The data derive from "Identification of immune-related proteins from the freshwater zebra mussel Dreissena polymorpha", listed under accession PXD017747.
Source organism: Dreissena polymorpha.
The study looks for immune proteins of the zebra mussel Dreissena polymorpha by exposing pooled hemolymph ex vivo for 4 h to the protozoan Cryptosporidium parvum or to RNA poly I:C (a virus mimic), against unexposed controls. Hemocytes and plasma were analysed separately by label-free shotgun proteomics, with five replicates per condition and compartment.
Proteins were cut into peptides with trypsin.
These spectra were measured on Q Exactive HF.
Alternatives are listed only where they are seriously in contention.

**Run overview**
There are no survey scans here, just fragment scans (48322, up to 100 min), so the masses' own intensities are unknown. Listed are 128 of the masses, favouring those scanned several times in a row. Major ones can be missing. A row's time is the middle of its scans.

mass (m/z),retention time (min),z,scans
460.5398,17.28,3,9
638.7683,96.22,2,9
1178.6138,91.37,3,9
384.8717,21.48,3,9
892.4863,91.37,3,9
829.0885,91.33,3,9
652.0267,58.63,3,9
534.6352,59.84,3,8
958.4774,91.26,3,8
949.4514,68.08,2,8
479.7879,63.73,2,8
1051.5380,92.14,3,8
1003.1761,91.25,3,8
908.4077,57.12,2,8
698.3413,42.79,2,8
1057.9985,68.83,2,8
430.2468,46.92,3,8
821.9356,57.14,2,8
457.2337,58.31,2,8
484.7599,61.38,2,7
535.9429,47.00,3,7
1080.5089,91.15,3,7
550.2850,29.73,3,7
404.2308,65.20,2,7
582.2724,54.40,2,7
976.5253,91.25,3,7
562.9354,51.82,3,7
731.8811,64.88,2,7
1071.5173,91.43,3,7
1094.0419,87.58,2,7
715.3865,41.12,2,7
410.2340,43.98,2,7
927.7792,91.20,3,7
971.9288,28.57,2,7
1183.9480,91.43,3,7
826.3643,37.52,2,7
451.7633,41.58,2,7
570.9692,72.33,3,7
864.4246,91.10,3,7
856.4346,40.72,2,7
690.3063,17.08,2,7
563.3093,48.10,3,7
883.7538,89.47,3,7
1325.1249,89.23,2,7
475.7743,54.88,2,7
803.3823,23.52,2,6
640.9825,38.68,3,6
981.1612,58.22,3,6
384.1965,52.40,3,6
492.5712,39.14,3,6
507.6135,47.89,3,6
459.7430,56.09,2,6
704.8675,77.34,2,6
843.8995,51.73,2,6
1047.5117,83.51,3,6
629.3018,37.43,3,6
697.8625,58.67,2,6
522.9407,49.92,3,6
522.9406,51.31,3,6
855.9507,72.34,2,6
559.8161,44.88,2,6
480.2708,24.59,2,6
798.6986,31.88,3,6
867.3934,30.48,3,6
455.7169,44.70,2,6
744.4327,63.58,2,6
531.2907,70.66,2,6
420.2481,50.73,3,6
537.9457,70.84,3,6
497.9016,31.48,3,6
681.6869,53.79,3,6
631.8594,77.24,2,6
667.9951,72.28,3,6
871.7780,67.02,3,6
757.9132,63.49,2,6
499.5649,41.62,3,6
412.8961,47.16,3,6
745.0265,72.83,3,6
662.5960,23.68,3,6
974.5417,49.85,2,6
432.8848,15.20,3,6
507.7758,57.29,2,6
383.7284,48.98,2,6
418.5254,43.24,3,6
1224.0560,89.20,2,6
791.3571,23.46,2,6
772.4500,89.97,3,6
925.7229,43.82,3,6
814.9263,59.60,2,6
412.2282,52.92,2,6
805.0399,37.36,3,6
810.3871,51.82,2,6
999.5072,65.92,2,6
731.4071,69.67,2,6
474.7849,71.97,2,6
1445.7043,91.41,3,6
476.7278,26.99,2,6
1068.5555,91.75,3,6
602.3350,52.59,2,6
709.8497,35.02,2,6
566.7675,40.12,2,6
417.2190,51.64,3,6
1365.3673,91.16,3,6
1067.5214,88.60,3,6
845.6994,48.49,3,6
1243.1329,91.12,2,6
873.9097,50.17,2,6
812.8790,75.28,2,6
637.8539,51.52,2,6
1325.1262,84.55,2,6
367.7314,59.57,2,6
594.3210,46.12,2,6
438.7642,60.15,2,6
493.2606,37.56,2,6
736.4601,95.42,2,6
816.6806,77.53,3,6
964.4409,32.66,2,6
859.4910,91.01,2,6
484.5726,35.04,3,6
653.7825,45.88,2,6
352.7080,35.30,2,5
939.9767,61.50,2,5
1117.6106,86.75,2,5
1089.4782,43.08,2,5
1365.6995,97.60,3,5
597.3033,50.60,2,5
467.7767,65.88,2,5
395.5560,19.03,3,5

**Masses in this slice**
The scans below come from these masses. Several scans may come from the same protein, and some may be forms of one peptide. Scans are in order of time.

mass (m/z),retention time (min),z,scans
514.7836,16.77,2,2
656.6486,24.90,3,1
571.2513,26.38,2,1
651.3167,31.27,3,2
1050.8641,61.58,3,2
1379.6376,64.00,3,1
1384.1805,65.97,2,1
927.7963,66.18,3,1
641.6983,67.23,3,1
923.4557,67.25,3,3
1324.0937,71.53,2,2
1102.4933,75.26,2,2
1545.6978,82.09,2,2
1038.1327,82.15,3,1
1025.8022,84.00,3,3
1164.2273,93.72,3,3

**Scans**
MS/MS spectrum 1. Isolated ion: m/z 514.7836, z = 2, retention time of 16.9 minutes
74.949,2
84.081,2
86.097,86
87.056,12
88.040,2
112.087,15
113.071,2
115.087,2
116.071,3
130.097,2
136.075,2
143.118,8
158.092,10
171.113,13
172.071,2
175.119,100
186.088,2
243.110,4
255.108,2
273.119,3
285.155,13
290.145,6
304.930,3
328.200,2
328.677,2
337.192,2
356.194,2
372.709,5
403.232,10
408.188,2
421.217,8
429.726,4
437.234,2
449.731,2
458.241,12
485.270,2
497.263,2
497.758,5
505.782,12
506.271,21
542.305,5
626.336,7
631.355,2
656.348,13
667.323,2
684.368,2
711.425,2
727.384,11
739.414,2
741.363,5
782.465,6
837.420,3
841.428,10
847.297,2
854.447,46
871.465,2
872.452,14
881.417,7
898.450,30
Assignment: LGNANRLN(deam)R (prob. 0.99)
Labelled peaks: 86.097 imm L/I, 87.056 imm N, 112.087 imm R-NH3, 143.118 a2, 158.092 y1-NH3, 171.113 b2, 172.071 int GN, 175.119 y1, 186.088 int NA, 243.110 int GNA, 273.119 y2-NH3, 285.155 b3, 290.145 y2, 328.200 a4, 328.677 y5-NH3(2+), 337.192 y5(2+), 356.194 b4, 372.709 y6(2+), 403.232 y3, 421.217 y7-NH3(2+), 429.726 y7(2+), 449.731 y8-NH3(2+), 458.241 y8(2+), 505.782 parent-H2O(2+), 506.271 parent-NH3(2+), 542.305 y4-NH3, 626.336 b6, 656.348 y5-NH3, 711.425 a7, 727.384 y6-NH3, 739.414 b7, 837.420 b8-NH3, 841.428 y7-NH3, 854.447 b8, 898.450 y8-NH3

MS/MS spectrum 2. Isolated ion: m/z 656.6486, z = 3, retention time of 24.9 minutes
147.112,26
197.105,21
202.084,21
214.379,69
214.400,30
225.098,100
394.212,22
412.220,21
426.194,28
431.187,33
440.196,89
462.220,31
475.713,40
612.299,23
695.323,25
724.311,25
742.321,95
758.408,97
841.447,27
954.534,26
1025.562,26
Assignment: HSSVEAMHAIM(ox)PAKDAEK (prob. 0.90)
Labelled peaks: 147.112 y1, 197.105 a2, 225.098 b2, 412.220 int PAKD, 431.187 b8-H2O(2+), 440.196 b8(2+), 462.220 y4, 475.713 b9(2+), 612.299 int PAKDAE, 724.311 b7-H2O, 742.321 b7, 758.408 y7, 841.447 y8-CH4SO, 954.534 y9-CH4SO, 1025.562 y10-CH4SO

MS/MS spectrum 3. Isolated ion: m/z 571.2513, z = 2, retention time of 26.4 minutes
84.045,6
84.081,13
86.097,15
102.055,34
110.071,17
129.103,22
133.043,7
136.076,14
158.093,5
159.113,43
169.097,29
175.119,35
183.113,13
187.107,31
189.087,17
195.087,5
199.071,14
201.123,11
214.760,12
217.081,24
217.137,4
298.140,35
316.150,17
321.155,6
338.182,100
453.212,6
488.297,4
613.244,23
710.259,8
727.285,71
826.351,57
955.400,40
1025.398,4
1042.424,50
Assignment: VSEVNC(cam)DYR (prob. 0.99)
Labelled peaks: 84.045 imm E-H2O, 102.055 imm E, 133.043 imm C(cam), 136.076 imm Y, 158.093 y1-NH3, 159.113 a2, 169.097 b2-H2O, 175.119 y1, 187.107 b2, 189.087 int SE-CO, 199.071 int SE-H2O, 217.081 int SE, 298.140 b3-H2O, 316.150 b3, 321.155 y2-NH3, 338.182 y2, 453.212 y3, 613.244 y4, 710.259 y5-NH3, 727.285 y5, 826.351 y6, 955.400 y7, 1025.398 y8-NH3, 1042.424 y8

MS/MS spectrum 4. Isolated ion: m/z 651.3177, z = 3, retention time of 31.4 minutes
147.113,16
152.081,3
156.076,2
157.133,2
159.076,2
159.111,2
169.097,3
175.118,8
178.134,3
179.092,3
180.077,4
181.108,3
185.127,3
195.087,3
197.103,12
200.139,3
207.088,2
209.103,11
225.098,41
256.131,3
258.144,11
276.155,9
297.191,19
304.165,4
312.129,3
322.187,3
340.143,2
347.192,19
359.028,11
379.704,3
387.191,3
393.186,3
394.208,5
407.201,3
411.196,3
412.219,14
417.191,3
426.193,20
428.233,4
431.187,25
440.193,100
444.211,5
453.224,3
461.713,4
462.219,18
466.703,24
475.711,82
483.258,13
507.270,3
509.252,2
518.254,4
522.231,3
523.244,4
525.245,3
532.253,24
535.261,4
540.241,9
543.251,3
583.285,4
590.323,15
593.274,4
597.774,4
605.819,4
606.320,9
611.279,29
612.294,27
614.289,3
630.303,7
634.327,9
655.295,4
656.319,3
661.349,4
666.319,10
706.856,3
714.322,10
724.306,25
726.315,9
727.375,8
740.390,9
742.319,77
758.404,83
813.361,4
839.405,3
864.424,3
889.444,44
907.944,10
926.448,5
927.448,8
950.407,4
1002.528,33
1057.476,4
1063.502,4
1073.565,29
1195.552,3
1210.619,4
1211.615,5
Against scan 2, the neutral mass is about 15.99 Da lighter. Recurring here: that scan's b2, b7, b8(2+), b9(2+), y1, y4 and y7.
Assignment: HSSVEAMHAIMPAKDAEK (prob. 0.99)
Labelled peaks: 147.113 y1, 157.133 int AI-CO, 169.097 int PA, 181.108 int HA-CO, 185.127 int AI, 197.103 a2, 200.139 int AK, 207.088 b2-H2O, 209.103 int HA, 225.098 b2, 258.144 y2-H2O, 276.155 y2, 297.191 int PAK, 312.129 b3, 322.187 int HAI, 340.143 int AMH, 347.192 y3, 379.704 y7(2+), 393.186 b4-H2O, 411.196 b4, 412.219 int PAKD, 428.233 int MPAK, 431.187 b8-H2O(2+), 440.193 b8(2+), 444.211 y4-H2O, 453.224 int MHAI, 462.219 y4, 466.703 b9-H2O(2+), 475.711 b9(2+), 483.258 int PAKDA, 522.231 b5-H2O, 523.244 b10-H2O(2+), 532.253 b10(2+), 540.241 b5, 583.285 a6, 593.274 b6-H2O, 597.774 b11(2+), 605.819 y11(2+), 611.279 b6, 661.349 y6, 706.856 y13(2+), 714.322 a7, 724.306 b7-H2O, 740.390 y7-H2O, 742.319 b7, 758.404 y7, 864.424 y16(2+), 889.444 y8, 907.944 y17(2+), 950.407 b9, 1002.528 y9, 1063.502 b10, 1073.565 y10, 1210.619 y11, 1211.615 y11 13C

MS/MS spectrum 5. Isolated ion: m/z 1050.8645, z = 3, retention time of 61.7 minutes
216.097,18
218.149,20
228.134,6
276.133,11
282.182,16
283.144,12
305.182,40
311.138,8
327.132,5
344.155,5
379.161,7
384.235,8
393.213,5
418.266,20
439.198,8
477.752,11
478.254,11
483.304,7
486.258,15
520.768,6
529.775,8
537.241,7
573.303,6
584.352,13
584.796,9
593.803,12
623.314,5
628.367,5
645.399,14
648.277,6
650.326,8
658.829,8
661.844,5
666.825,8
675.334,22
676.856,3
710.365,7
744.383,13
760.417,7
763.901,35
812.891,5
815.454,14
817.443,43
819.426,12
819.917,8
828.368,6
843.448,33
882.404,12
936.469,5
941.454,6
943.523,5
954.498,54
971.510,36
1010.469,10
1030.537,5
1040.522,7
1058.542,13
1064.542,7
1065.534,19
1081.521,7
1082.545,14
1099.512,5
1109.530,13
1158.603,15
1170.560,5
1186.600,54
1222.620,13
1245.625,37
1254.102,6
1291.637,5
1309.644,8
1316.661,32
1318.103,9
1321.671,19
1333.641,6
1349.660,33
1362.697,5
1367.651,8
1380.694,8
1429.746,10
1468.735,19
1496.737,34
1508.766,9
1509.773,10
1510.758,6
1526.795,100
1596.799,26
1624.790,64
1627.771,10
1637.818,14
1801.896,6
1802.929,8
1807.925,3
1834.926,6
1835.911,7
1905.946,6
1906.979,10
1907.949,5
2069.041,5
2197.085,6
Assignment: LNRVTC(cam)VQSQYFQPLAYQHGDQVLSAK (prob. 0.99)
Labelled peaks: 216.097 int QS, 218.149 y2, 228.134 b2, 276.133 int FQ, 282.182 int PLA, 283.144 int YF-CO, 305.182 y3, 311.138 int YF, 344.155 int QSQ, 379.161 int SQY, 384.235 b3, 418.266 y4, 439.198 int QYF, 477.752 y9(2+), 478.254 y9(2+) 13C, 483.304 b4, 486.258 b8(2+), 520.768 b9-H2O(2+), 529.775 b9(2+), 573.303 int PLAYQ, 584.352 b5, 584.796 b10-H2O(2+), 593.803 b10(2+), 623.314 y11(2+), 628.367 y6-NH3, 645.399 y6, 650.326 y12-NH3(2+), 658.829 y12(2+), 666.825 b11-NH3(2+), 675.334 b11(2+), 710.365 int PLAYQH, 744.383 b6, 760.417 y7, 763.901 y14(2+), 812.891 b13(2+), 815.454 a7, 817.443 y8, 819.426 y15-NH3(2+), 843.448 b7, 954.498 y9, 971.510 b8, 1040.522 b9-H2O, 1058.542 b9, 1064.542 y10-H2O, 1065.534 y10-NH3, 1158.603 a10, 1186.600 b10, 1245.625 y11, 1316.661 y12, 1321.671 a11, 1349.660 b11, 1429.746 y13, 1468.735 a12, 1496.737 b12, 1509.773 y14-NH3, 1526.795 y14, 1596.799 a13, 1624.790 b13, 1637.818 y15-NH3, 1834.926 b15, 1905.946 b16, 2069.041 b17, 2197.085 b18

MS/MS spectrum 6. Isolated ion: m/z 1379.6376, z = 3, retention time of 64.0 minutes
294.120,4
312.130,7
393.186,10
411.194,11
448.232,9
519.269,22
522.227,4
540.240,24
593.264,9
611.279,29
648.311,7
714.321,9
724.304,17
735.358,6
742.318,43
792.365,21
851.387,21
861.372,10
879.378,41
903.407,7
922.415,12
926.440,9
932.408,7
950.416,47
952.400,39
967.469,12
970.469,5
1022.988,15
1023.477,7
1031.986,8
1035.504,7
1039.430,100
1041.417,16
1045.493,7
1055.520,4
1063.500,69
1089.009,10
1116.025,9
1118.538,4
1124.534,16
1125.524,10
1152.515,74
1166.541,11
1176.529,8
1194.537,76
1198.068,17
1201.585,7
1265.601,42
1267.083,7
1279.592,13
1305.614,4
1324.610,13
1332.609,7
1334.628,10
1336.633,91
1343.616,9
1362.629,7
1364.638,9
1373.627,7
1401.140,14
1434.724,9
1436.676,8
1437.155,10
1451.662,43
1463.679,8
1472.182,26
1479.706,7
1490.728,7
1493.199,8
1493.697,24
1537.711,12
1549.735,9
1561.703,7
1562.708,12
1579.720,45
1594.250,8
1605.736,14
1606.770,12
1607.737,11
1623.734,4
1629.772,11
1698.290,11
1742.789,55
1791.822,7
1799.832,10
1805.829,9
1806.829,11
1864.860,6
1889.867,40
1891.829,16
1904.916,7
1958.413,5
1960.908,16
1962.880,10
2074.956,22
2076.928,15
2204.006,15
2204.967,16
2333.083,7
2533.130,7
Compared with scan 4, the neutral mass is about 2184.96 Da heavier. Recurring here: that scan's b3, b4, b5, b6, b7, b9 and b10. Shifted by that mass, divided by the ion's charge: scan 4's y7(2+) to 1472.182 (y26(2+) here), y11(2+) to 1698.290 (y30(2+) here).
Assignment: HSSVEAMHAIMPAKDAEKENAFYQDALLSC(cam)GSEAC(cam)LR (prob. 0.99)
Labelled peaks: 294.120 b3-H2O, 312.130 b3, 393.186 b4-H2O, 411.194 b4, 448.232 y3, 519.269 y4, 522.227 b5-H2O, 540.240 b5, 593.264 b6-H2O, 611.279 b6, 648.311 y5, 714.321 a7, 724.304 b7-H2O, 742.318 b7, 792.365 y7, 851.387 a8, 861.372 b8-H2O, 879.378 b8, 903.407 b17(2+), 922.415 a9, 932.408 b9-H2O, 950.416 b9, 952.400 y8, 967.469 b18(2+), 1022.988 b19-H2O(2+), 1023.477 b19-NH3(2+), 1031.986 b19(2+), 1035.504 a10, 1039.430 y9, 1045.493 b10-H2O, 1063.500 b10, 1089.009 b20(2+), 1116.025 b21-NH3(2+), 1124.534 b21(2+), 1152.515 y10, 1166.541 y20(2+), 1176.529 b11-H2O, 1194.537 b11, 1198.068 b22(2+), 1265.601 y11, 1279.592 b23(2+), 1334.628 b24-H2O(2+), 1336.633 y12, 1343.616 b24(2+), 1362.629 b13, 1373.627 parent-H2O(3+), 1401.140 b25(2+), 1451.662 y13, 1463.679 y26-NH3(2+), 1472.182 y26(2+), 1490.728 b14, 1493.199 b27(2+), 1493.697 b27(2+) 13C, 1537.711 y27(2+), 1549.735 b28(2+), 1561.703 y14-H2O, 1562.708 y14-NH3, 1579.720 y14, 1594.250 y28(2+), 1605.736 b15, 1629.772 y29(2+), 1698.290 y30(2+), 1742.789 y15, 1805.829 b17, 1806.829 b17 13C, 1889.867 y16, 1960.908 y17, 2074.956 y18

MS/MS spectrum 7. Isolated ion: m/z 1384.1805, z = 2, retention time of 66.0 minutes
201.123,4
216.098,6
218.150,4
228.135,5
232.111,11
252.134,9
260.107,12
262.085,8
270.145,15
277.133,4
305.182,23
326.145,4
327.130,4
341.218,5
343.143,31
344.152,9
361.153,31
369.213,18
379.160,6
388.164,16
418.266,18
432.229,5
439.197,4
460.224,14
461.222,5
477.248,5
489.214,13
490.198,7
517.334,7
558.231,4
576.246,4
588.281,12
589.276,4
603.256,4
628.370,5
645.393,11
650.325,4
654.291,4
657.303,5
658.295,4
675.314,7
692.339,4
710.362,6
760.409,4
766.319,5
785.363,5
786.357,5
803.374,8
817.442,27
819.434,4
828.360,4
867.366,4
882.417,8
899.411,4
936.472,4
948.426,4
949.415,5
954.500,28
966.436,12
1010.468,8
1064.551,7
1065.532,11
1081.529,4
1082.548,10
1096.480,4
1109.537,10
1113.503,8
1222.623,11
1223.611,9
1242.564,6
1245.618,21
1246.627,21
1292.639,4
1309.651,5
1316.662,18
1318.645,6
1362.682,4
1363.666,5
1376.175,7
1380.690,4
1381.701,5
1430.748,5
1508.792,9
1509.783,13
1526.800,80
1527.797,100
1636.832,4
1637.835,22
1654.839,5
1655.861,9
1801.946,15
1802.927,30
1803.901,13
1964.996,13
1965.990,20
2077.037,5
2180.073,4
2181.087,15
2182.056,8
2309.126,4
Against scan 5, this peptide measures about 383.23 Da lighter. The peaks in common include scan 5's y3, y4, y6, y8, y9, y11, y12 and y14. Moved by the same mass: scan 5's b5 to 201.123 (b2 here), b6 to 361.153 (b3 here), b7 to 460.224 (b4 here), b8 to 588.281 (b5 here), b9 to 675.314 (b6 here).
Assignment: VTC(cam)VQSQYFQPLAYQHGDQVLSAK (prob. 0.99)
Labelled peaks: 201.123 b2, 216.098 int QS, 218.150 y2, 228.135 int VQ, 232.111 int C(cam)V-CO, 260.107 int C(cam)V, 262.085 int TC(cam), 305.182 y3, 341.218 int QVL, 343.143 b3-H2O, 361.153 b3, 379.160 int SQY, 388.164 int C(cam)VQ, 418.266 y4, 432.229 a4, 439.197 int QYF, 460.224 b4, 489.214 int TC(cam)VQ, 517.334 y5, 588.281 b5, 628.370 y6-NH3, 645.393 y6, 650.325 y12-NH3(2+), 657.303 b6-H2O, 675.314 b6, 710.362 int PLAYQH, 785.363 b7-H2O, 803.374 b7, 817.442 y8, 948.426 b8-H2O, 949.415 b8-NH3, 954.500 y9, 966.436 b8, 1064.551 y10-H2O, 1065.532 y10-NH3, 1081.529 y19-H2O(2+), 1082.548 y10, 1096.480 b9-NH3, 1113.503 b9, 1245.618 y11, 1246.627 y11 13C, 1316.662 y12, 1508.792 y14-H2O, 1509.783 y14-NH3, 1526.800 y14, 1527.797 y14 13C, 1636.832 y15-H2O, 1637.835 y15-NH3, 1654.839 y15, 1964.996 y17, 1965.990 y17 13C, 2180.073 y19

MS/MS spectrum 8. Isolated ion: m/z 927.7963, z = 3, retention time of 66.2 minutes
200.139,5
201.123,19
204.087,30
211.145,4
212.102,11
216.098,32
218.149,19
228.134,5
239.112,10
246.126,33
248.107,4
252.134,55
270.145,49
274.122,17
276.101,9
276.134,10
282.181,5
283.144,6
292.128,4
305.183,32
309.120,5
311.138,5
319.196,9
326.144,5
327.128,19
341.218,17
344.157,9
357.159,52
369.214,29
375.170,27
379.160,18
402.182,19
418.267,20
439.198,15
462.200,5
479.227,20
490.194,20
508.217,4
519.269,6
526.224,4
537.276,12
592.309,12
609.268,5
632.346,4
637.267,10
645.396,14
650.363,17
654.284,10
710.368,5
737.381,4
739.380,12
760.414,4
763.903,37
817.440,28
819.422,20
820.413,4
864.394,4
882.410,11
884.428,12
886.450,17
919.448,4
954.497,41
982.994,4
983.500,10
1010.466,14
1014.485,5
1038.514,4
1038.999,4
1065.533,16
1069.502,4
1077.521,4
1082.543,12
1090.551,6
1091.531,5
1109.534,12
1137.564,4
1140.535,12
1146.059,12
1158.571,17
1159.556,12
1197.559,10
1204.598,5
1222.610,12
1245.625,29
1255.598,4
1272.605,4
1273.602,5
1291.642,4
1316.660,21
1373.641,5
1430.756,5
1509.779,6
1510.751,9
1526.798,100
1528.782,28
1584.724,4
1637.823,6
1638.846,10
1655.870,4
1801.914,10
Against scan 7, the neutral mass is about 14.02 Da heavier. Shared peaks include that scan's y4, y6, y8, y9, y10, y11, y12 and y14. Moved by the same mass: scan 7's b3 to 375.170.
Assignment: VTC(pam)VQSQYFQPLAYQHGDQVLSAK (prob. 0.75)
Labelled peaks: 200.139 y2-H2O, 201.123 b2, 218.149 y2, 282.181 int PLA, 305.183 y3, 326.144 int QSQ-H2O, 341.218 int QVL, 344.157 int QSQ, 357.159 b3-H2O, 375.170 b3, 379.160 int SQY, 402.182 int C(pam)VQ, 418.267 y4, 439.198 int QYF, 645.396 y6, 760.414 y7, 763.903 y14(2+), 817.440 y8, 819.422 y15-NH3(2+), 954.497 y9, 982.994 y17(2+), 983.500 y17(2+) 13C, 1038.514 y18-NH3(2+), 1065.533 y10-NH3, 1082.543 y10, 1090.551 y19(2+), 1146.059 y20-NH3(2+), 1245.625 y11, 1255.598 b10, 1273.602 b22-H2O(2+), 1316.660 y12, 1509.779 y14-NH3, 1526.798 y14, 1637.823 y15-NH3, 1801.914 y16

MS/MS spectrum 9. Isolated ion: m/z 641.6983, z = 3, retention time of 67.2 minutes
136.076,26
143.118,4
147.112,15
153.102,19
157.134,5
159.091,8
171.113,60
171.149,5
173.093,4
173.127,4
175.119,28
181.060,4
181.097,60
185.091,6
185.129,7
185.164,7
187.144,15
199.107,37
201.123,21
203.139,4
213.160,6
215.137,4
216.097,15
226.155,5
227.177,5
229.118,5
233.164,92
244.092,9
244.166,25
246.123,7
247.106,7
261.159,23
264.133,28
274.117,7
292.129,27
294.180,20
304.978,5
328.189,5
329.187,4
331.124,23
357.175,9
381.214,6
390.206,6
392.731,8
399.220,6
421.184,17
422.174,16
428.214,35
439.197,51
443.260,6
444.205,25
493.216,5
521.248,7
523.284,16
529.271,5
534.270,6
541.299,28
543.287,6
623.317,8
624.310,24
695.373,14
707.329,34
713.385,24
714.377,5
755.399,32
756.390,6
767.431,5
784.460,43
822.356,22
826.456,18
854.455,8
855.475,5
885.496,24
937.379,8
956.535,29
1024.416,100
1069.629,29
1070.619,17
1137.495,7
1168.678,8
Assignment: (+26)-ATISQDLVLATPSDKLPK (prob. 0.85)
Labelled peaks: 147.112 y1, 171.113 a2, 181.097 b2-H2O, 199.107 b2, 226.155 y2-H2O, 244.166 y2, 294.180 b3-H2O, 331.124 int SQD, 357.175 int QDL, 381.214 b4-H2O, 392.731 y7(2+), 399.220 b4, 428.214 int PSDK, 443.260 y8(2+), 444.205 int ISQD, 541.299 int PSDKL, 624.310 b6-H2O, 755.399 b7, 767.431 y7-NH3, 784.460 y7, 854.455 b8, 885.496 y8, 956.535 y9, 1069.629 y10, 1168.678 y11

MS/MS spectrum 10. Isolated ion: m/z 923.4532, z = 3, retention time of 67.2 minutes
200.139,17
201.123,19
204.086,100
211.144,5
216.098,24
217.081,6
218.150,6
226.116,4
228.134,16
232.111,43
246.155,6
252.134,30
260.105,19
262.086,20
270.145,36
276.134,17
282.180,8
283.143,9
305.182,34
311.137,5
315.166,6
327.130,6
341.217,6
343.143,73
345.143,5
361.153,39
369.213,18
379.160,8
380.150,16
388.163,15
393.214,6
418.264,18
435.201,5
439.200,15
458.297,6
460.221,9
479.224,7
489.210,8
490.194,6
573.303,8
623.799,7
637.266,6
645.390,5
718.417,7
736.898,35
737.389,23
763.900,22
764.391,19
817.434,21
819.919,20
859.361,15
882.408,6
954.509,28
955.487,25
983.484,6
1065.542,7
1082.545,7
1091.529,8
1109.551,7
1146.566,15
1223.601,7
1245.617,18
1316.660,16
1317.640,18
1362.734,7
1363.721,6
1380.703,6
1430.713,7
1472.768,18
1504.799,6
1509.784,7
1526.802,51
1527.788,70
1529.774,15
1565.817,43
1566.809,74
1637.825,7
Assignment: VTC(cam)VQSQYFQ(deam)PLAYQHGDQVLSAK (prob. 0.45); else VTC(cam)VQSQYFQPLAYQHGDQVLSAK isolated at M+1 (prob. 0.30); else VTC(cam)VQSQ(deam)YFQPLAYQHGDQVLSAK (prob. 0.05)
Labelled peaks for the leading candidate: 200.139 y2-H2O, 201.123 b2, 218.150 y2, 282.180 int PLA, 305.182 y3, 315.166 int VQS, 341.217 int QVL, 343.143 b3-H2O, 361.153 b3, 379.160 int SQY, 388.163 int C(cam)VQ, 418.264 y4, 439.200 int QYF, 460.221 b4, 489.210 int TC(cam)VQ, 573.303 int PLAYQ, 645.390 y6, 763.900 y14(2+), 817.434 y8, 819.919 y15-NH3(2+), 954.509 y9, 983.484 y17(2+), 1065.542 y10-NH3, 1082.545 y10, 1245.617 y11, 1316.660 y12, 1509.784 y14-NH3, 1526.802 y14, 1637.825 y15-H2O

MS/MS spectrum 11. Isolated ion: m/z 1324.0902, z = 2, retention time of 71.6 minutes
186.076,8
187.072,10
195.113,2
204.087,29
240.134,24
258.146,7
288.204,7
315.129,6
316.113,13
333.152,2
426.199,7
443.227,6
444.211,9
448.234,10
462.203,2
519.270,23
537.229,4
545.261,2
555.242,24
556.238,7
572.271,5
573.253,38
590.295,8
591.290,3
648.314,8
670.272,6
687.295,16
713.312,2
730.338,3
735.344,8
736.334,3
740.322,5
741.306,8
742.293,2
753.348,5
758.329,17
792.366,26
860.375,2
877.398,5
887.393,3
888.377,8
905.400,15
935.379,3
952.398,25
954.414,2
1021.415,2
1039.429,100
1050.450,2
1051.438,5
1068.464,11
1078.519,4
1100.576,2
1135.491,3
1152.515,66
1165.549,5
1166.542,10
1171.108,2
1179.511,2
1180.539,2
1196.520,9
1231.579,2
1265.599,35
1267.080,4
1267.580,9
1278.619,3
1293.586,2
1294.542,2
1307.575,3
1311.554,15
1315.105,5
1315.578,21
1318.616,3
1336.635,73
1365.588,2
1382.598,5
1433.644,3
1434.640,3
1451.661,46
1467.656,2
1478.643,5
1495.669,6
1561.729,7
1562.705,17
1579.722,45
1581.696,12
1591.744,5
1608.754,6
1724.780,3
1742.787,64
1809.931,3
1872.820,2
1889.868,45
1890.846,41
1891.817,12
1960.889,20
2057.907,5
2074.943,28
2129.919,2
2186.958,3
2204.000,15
Against scan 6, the neutral mass is about 1489.73 Da lighter. The peaks in common include scan 6's y12, y13, y14, y15, y16, y17, y18 and y20(2+). Moved by the same mass: scan 6's b17 to 316.113 (b3 here).
Assignment: DAEKENAFYQDALLSC(cam)GSEAC(cam)LR (prob. 0.99)
Labelled peaks: 187.072 b2, 240.134 int EK-H2O, 258.146 int EK, 288.204 y2, 315.129 int ENA, 316.113 b3, 426.199 b4-H2O, 443.227 int KENA, 444.211 b4, 448.234 y3, 519.270 y4, 545.261 a5, 555.242 b5-H2O, 573.253 b5, 648.314 y5, 670.272 b6-NH3, 687.295 b6, 730.338 a7, 735.344 y6, 740.322 b7-H2O, 741.306 b7-NH3, 758.329 b7, 792.366 y7, 887.393 b8-H2O, 888.377 b8-NH3, 905.400 b8, 935.379 y8-NH3, 952.398 y8, 1021.415 y9-H2O, 1039.429 y9, 1050.450 b9-H2O, 1051.438 b9-NH3, 1068.464 b9, 1135.491 y10-NH3, 1152.515 y10, 1166.542 y20(2+), 1196.520 b10, 1265.599 y11, 1311.554 b11, 1315.578 parent-NH3(2+), 1318.616 y12-H2O, 1336.635 y12, 1382.598 b12, 1433.644 y13-H2O, 1434.640 y13-NH3, 1451.661 y13, 1478.643 b13-NH3, 1495.669 b13, 1562.705 y14-NH3, 1579.722 y14, 1591.744 b14-NH3, 1608.754 b14, 1724.780 y15-H2O, 1742.787 y15, 1872.820 y16-NH3, 1889.868 y16, 1960.889 y17, 2057.907 y18-NH3, 2074.943 y18, 2186.958 y19-NH3

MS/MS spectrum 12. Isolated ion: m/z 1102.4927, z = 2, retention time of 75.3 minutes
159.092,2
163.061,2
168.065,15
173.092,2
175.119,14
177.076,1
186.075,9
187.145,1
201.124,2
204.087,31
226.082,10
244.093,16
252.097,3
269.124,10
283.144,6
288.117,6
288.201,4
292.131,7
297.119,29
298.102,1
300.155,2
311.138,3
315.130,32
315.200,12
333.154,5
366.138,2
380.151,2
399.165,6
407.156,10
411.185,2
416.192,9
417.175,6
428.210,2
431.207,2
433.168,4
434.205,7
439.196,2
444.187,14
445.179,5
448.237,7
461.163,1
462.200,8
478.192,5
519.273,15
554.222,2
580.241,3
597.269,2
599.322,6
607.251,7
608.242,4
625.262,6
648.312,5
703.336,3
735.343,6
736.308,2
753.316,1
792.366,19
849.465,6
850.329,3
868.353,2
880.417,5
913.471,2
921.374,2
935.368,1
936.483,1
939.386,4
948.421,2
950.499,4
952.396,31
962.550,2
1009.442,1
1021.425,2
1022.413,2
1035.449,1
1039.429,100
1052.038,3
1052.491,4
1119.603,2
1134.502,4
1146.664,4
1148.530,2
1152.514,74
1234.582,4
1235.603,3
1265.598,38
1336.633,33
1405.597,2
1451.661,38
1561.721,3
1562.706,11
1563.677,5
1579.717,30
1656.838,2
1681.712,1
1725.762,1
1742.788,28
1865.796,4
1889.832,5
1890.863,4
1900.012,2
Relative to scan 11, this peptide measures about 443.20 Da lighter. Shared peaks include scan 11's y9, y10, y11, y12, y13, y14, y15 and y16. Moved by the same mass: scan 11's b6 to 244.093 (b2 here), b7 to 315.130 (b3 here), b8 to 462.200 (b4 here), b9 to 625.262 (b5 here), b10 to 753.316 (b6 here).
Assignment: ENAFYQDALLSC(cam)GSEAC(cam)LR (prob. 0.99)
Labelled peaks: 175.119 y1, 201.124 int LS, 226.082 b2-H2O, 244.093 b2, 283.144 int FY-CO, 288.117 int SEA, 288.201 y2, 292.131 int YQ, 297.119 b3-H2O, 298.102 b3-NH3, 300.155 int DAL, 311.138 int FY, 315.130 b3, 333.154 int NAF, 407.156 int YQD, 428.210 int QDAL, 431.207 y3-NH3, 434.205 a4, 439.196 int FYQ, 444.187 b4-H2O, 448.237 y3, 462.200 b4, 478.192 int YQDA, 519.273 y4, 554.222 int FYQD, 597.269 a5, 607.251 b5-H2O, 625.262 b5, 648.312 y5, 735.343 y6, 753.316 b6, 792.366 y7, 850.329 b7-H2O, 868.353 b7, 921.374 b8-H2O, 935.368 y8-NH3, 939.386 b8, 952.396 y8, 1021.425 y9-H2O, 1022.413 y9-NH3, 1035.449 b9-NH3, 1039.429 y9, 1134.502 y10-H2O, 1148.530 b10-NH3, 1152.514 y10, 1234.582 b11-H2O, 1265.598 y11, 1336.633 y12, 1451.661 y13, 1561.721 y14-H2O, 1562.706 y14-NH3, 1579.717 y14, 1725.762 y15-NH3, 1742.788 y15, 1889.832 y16

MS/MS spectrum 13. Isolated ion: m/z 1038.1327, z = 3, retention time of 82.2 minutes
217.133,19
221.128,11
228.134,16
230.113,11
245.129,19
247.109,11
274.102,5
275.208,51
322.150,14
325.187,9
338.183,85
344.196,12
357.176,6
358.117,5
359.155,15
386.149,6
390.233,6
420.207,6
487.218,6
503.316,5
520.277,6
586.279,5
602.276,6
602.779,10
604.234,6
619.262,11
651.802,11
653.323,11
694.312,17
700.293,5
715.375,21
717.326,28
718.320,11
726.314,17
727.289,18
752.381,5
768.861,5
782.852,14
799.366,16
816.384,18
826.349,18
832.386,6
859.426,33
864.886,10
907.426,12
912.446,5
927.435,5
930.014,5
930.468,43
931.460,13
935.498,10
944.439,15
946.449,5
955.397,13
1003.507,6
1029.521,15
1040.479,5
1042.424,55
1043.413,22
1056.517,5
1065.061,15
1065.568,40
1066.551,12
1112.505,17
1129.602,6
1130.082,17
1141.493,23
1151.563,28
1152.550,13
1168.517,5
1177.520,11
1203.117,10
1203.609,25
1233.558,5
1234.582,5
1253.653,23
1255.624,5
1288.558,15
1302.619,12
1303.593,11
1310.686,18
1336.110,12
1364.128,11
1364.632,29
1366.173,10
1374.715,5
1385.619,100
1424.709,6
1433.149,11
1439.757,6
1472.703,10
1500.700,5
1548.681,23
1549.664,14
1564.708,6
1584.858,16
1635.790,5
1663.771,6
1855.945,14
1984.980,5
Compared with scan 3, the neutral mass is about 1970.89 Da heavier. Shared peaks include that scan's y2, y5, y6, y7 and y8.
Assignment: TM(ox)HGGFLEGPISEGIYPFVSEVNC(cam)DYR and a sodium ion in place of a proton (+21.982 Da), position not fixed by the fragments (prob. 0.85)
Labelled peaks: 322.150 b3-CH4SO, 338.183 y2, 344.196 int PFV, 386.149 b3, 726.314 b14(2+), 727.289 y5, 782.852 b15(2+), 826.349 y6, 955.397 y7, 1042.424 y8, 1112.505 y19(2+), 1141.493 y9, 1168.517 y20-NH3(2+), 1233.558 y21(2+), 1288.558 y10, 1364.128 y24(2+), 1364.632 y24(2+) 13C, 1385.619 y11, 1500.700 b15-CH4SO, 1548.681 y12, 1564.708 b15, 1663.771 b16-CH4SO

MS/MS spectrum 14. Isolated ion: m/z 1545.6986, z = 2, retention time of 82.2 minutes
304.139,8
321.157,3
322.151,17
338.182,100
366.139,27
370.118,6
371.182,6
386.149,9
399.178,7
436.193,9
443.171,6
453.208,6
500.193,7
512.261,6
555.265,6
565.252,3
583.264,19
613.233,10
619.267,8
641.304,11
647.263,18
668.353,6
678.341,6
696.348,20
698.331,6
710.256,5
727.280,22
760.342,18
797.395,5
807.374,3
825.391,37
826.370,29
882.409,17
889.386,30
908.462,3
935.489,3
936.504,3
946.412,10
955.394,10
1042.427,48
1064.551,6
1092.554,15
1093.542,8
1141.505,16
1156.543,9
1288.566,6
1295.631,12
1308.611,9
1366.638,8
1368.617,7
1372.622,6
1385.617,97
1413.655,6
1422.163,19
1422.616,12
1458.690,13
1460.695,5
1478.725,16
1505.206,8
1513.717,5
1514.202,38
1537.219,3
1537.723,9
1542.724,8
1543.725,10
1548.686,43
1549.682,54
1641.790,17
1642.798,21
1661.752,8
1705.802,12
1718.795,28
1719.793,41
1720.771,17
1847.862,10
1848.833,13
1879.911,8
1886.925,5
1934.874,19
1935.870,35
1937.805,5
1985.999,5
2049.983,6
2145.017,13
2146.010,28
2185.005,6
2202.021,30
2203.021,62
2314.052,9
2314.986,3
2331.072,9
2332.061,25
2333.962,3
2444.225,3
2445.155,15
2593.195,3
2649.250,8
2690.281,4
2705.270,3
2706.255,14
Relative to scan 13, the neutral mass is about 21.99 Da lighter. Recurring here: that scan's y2, y5, y7, y8, y9, y10, y11 and y12. Shifted by that mass: that scan's b15 to 1542.724.
Assignment: TM(ox)HGGFLEGPISEGIYPFVSEVNC(cam)DYR (prob. 0.99)
Labelled peaks: 321.157 y2-NH3, 322.151 b3-CH4SO, 338.182 y2, 386.149 b3, 399.178 int HGGF, 436.193 b5-CH4SO, 443.171 b4, 453.208 y3, 500.193 b5, 583.264 b6-CH4SO, 613.233 y4, 619.267 a6, 647.263 b6, 696.348 b7-CH4SO, 710.256 y5-NH3, 727.280 y5, 760.342 b7, 825.391 b8-CH4SO, 882.409 b9-CH4SO, 889.386 b8, 946.412 b9, 955.394 y7, 1042.427 y8, 1092.554 b11-CH4SO, 1141.505 y9, 1156.543 b11, 1288.566 y10, 1368.617 b25-NH3(2+), 1372.622 b13, 1385.617 y11, 1478.725 b15-CH4SO, 1537.219 parent-NH3(2+), 1537.723 parent-NH3(2+) 13C, 1542.724 b15, 1543.725 b15 13C, 1548.686 y12, 1549.682 y12 13C, 1641.790 b16-CH4SO, 1642.798 b16-CH4SO 13C, 1661.752 y13, 1705.802 b16, 1718.795 y14, 1719.793 y14 13C, 1847.862 y15, 1934.874 y16, 1935.870 y16 13C, 2145.017 y18, 2146.010 y18 13C, 2185.005 y19-NH3, 2202.021 y19, 2203.021 y19 13C, 2314.052 y20-NH3, 2331.072 y20, 2705.270 y24

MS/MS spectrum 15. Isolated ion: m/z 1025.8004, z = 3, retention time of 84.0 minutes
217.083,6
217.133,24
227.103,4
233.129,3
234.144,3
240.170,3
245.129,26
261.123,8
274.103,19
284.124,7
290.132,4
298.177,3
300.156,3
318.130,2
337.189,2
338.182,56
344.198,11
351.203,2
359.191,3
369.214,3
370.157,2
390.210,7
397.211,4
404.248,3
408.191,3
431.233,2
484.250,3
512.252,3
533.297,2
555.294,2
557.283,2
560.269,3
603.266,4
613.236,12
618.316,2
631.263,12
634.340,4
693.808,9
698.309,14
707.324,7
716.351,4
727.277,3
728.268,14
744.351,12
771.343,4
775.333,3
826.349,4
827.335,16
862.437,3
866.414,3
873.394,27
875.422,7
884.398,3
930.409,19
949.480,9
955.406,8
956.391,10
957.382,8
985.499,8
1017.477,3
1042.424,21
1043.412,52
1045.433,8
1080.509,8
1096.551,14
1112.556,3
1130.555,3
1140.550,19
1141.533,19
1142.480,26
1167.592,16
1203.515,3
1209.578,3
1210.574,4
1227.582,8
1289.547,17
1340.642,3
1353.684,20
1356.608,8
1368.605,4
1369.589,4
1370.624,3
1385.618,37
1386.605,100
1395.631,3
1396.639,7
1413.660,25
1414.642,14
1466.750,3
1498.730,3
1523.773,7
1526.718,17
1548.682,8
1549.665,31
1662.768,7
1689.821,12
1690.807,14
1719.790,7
Assignment: TMHGGFLEGPISEGIYPFVSEVN(deam)C(cam)DYR (prob. 0.99)
Labelled peaks: 217.083 int SE, 217.133 int PF-CO, 233.129 int YP-CO, 245.129 int PF, 261.123 int YP, 274.103 int SEG, 284.124 int EGP, 298.177 int PIS, 300.156 int LEG, 338.182 y2, 344.198 int PFV, 370.157 b3, 397.211 int LEGP, 408.191 int YPF, 560.269 int PFVSE, 613.236 y4, 631.263 b6, 693.808 y11(2+), 698.309 b14-H2O(2+), 707.324 b14(2+), 716.351 a7, 728.268 y5, 744.351 b7, 775.333 y12(2+), 827.335 y6, 873.394 b8, 930.409 b9, 956.391 y7, 1043.412 y8, 1112.556 a11, 1140.550 b11, 1142.480 y9, 1209.578 b12-H2O, 1210.574 b12-H2O 13C, 1227.582 b12, 1289.547 y10, 1356.608 b13, 1368.605 y11-H2O, 1369.589 b25(2+), 1386.605 y11, 1395.631 b14-H2O, 1413.660 b14, 1498.730 a15, 1526.718 b15, 1549.665 y12, 1662.768 y13, 1689.821 b16, 1719.790 y14

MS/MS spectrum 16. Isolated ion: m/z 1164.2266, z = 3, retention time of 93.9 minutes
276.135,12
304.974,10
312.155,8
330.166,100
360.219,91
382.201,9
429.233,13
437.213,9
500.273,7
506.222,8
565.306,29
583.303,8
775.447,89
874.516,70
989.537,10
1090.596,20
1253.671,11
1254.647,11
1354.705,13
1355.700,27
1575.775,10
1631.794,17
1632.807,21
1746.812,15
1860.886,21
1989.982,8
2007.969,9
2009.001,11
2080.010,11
Assignment: SELVATFQELMYAFNN(deam)GGYTYTDVPIKFDR (prob. 0.70); else SELVATFQELMYAFNNGGYTYTDVPIKFDR isolated at M+1 (prob. 0.05)
Either deamidation, or the instrument picked a heavier isotope.
Labelled peaks for the leading candidate: 276.135 int FQ, 312.155 b3-H2O, 330.166 b3, 429.233 b4, 437.213 y3, 500.273 b5, 506.222 int TFQE, 565.306 y4, 583.303 b6-H2O, 775.447 y6, 874.516 y7, 989.537 y8, 1090.596 y9, 1253.671 y10, 1354.705 y11, 1631.794 y14, 1632.807 y14 13C, 1746.812 y15, 1860.886 y16, 2007.969 y17

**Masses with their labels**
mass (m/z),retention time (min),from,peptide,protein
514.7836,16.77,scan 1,LGNANRLN(deam)R,Vitellogenin domain-containing protein (A0A9D4BFA6)
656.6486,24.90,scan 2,HSSVEAMHAIM(ox)PAKDAEK,Vitellogenin domain-containing protein (A0A9D4BFA6)
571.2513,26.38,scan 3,VSEVNC(cam)DYR,Vitellogenin domain-containing protein (A0A9D4BFA6)
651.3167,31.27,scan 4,HSSVEAMHAIMPAKDAEK,Vitellogenin domain-containing protein (A0A9D4BFA6)
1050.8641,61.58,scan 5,LNRVTC(cam)VQSQYFQPLAYQHGDQVLSAK,Vitellogenin domain-containing protein (A0A9D4BFA6)
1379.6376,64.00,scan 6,HSSVEAMHAIMPAKDAEKENAFYQDALLSC(cam)GSEAC(cam)LR,Vitellogenin domain-containing protein (A0A9D4BFA6)
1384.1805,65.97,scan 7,VTC(cam)VQSQYFQPLAYQHGDQVLSAK,Vitellogenin domain-containing protein (A0A9D4BFA6)
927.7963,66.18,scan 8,VTC(pam)VQSQYFQPLAYQHGDQVLSAK (uncertain),"Vitellogenin domain-containing protein (A0A9D4BFA6), if the peptide is right"
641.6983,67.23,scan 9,(+26)-ATISQDLVLATPSDKLPK,Vitellogenin domain-containing protein (A0A9D4BFA6)
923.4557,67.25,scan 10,VTC(cam)VQSQYFQ(deam)PLAYQHGDQVLSAK (modification uncertain),Vitellogenin domain-containing protein (A0A9D4BFA6)
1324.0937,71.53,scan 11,DAEKENAFYQDALLSC(cam)GSEAC(cam)LR,Vitellogenin domain-containing protein (A0A9D4BFA6)
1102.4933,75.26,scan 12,ENAFYQDALLSC(cam)GSEAC(cam)LR,Vitellogenin domain-containing protein (A0A9D4BFA6)
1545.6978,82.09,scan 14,TM(ox)HGGFLEGPISEGIYPFVSEVNC(cam)DYR,Vitellogenin domain-containing protein (A0A9D4BFA6)
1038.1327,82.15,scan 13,TM(ox)HGGFLEGPISEGIYPFVSEVNC(cam)DYR with a sodium ion in place of a proton (+21.982 Da) (unlocalised),Vitellogenin domain-containing protein (A0A9D4BFA6)
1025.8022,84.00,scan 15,TMHGGFLEGPISEGIYPFVSEVN(deam)C(cam)DYR,Vitellogenin domain-containing protein (A0A9D4BFA6)
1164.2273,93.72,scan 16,SELVATFQELMYAFNN(deam)GGYTYTDVPIKFDR (uncertain),"Vitellogenin domain-containing protein (A0A9D4BFA6), if the peptide is right"

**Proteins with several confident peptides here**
- Scans 1, 2, 3, 4, 5, 6, 7, 9, 10, 11, 12, 13, 14 and 15: 10 peptides of Vitellogenin domain-containing protein (DPMN_192633, A0A9D4BFA6). These scans cover residues 231-308 and 372-408 of its 1555 residues. Scans 8 and 16 may belong here too.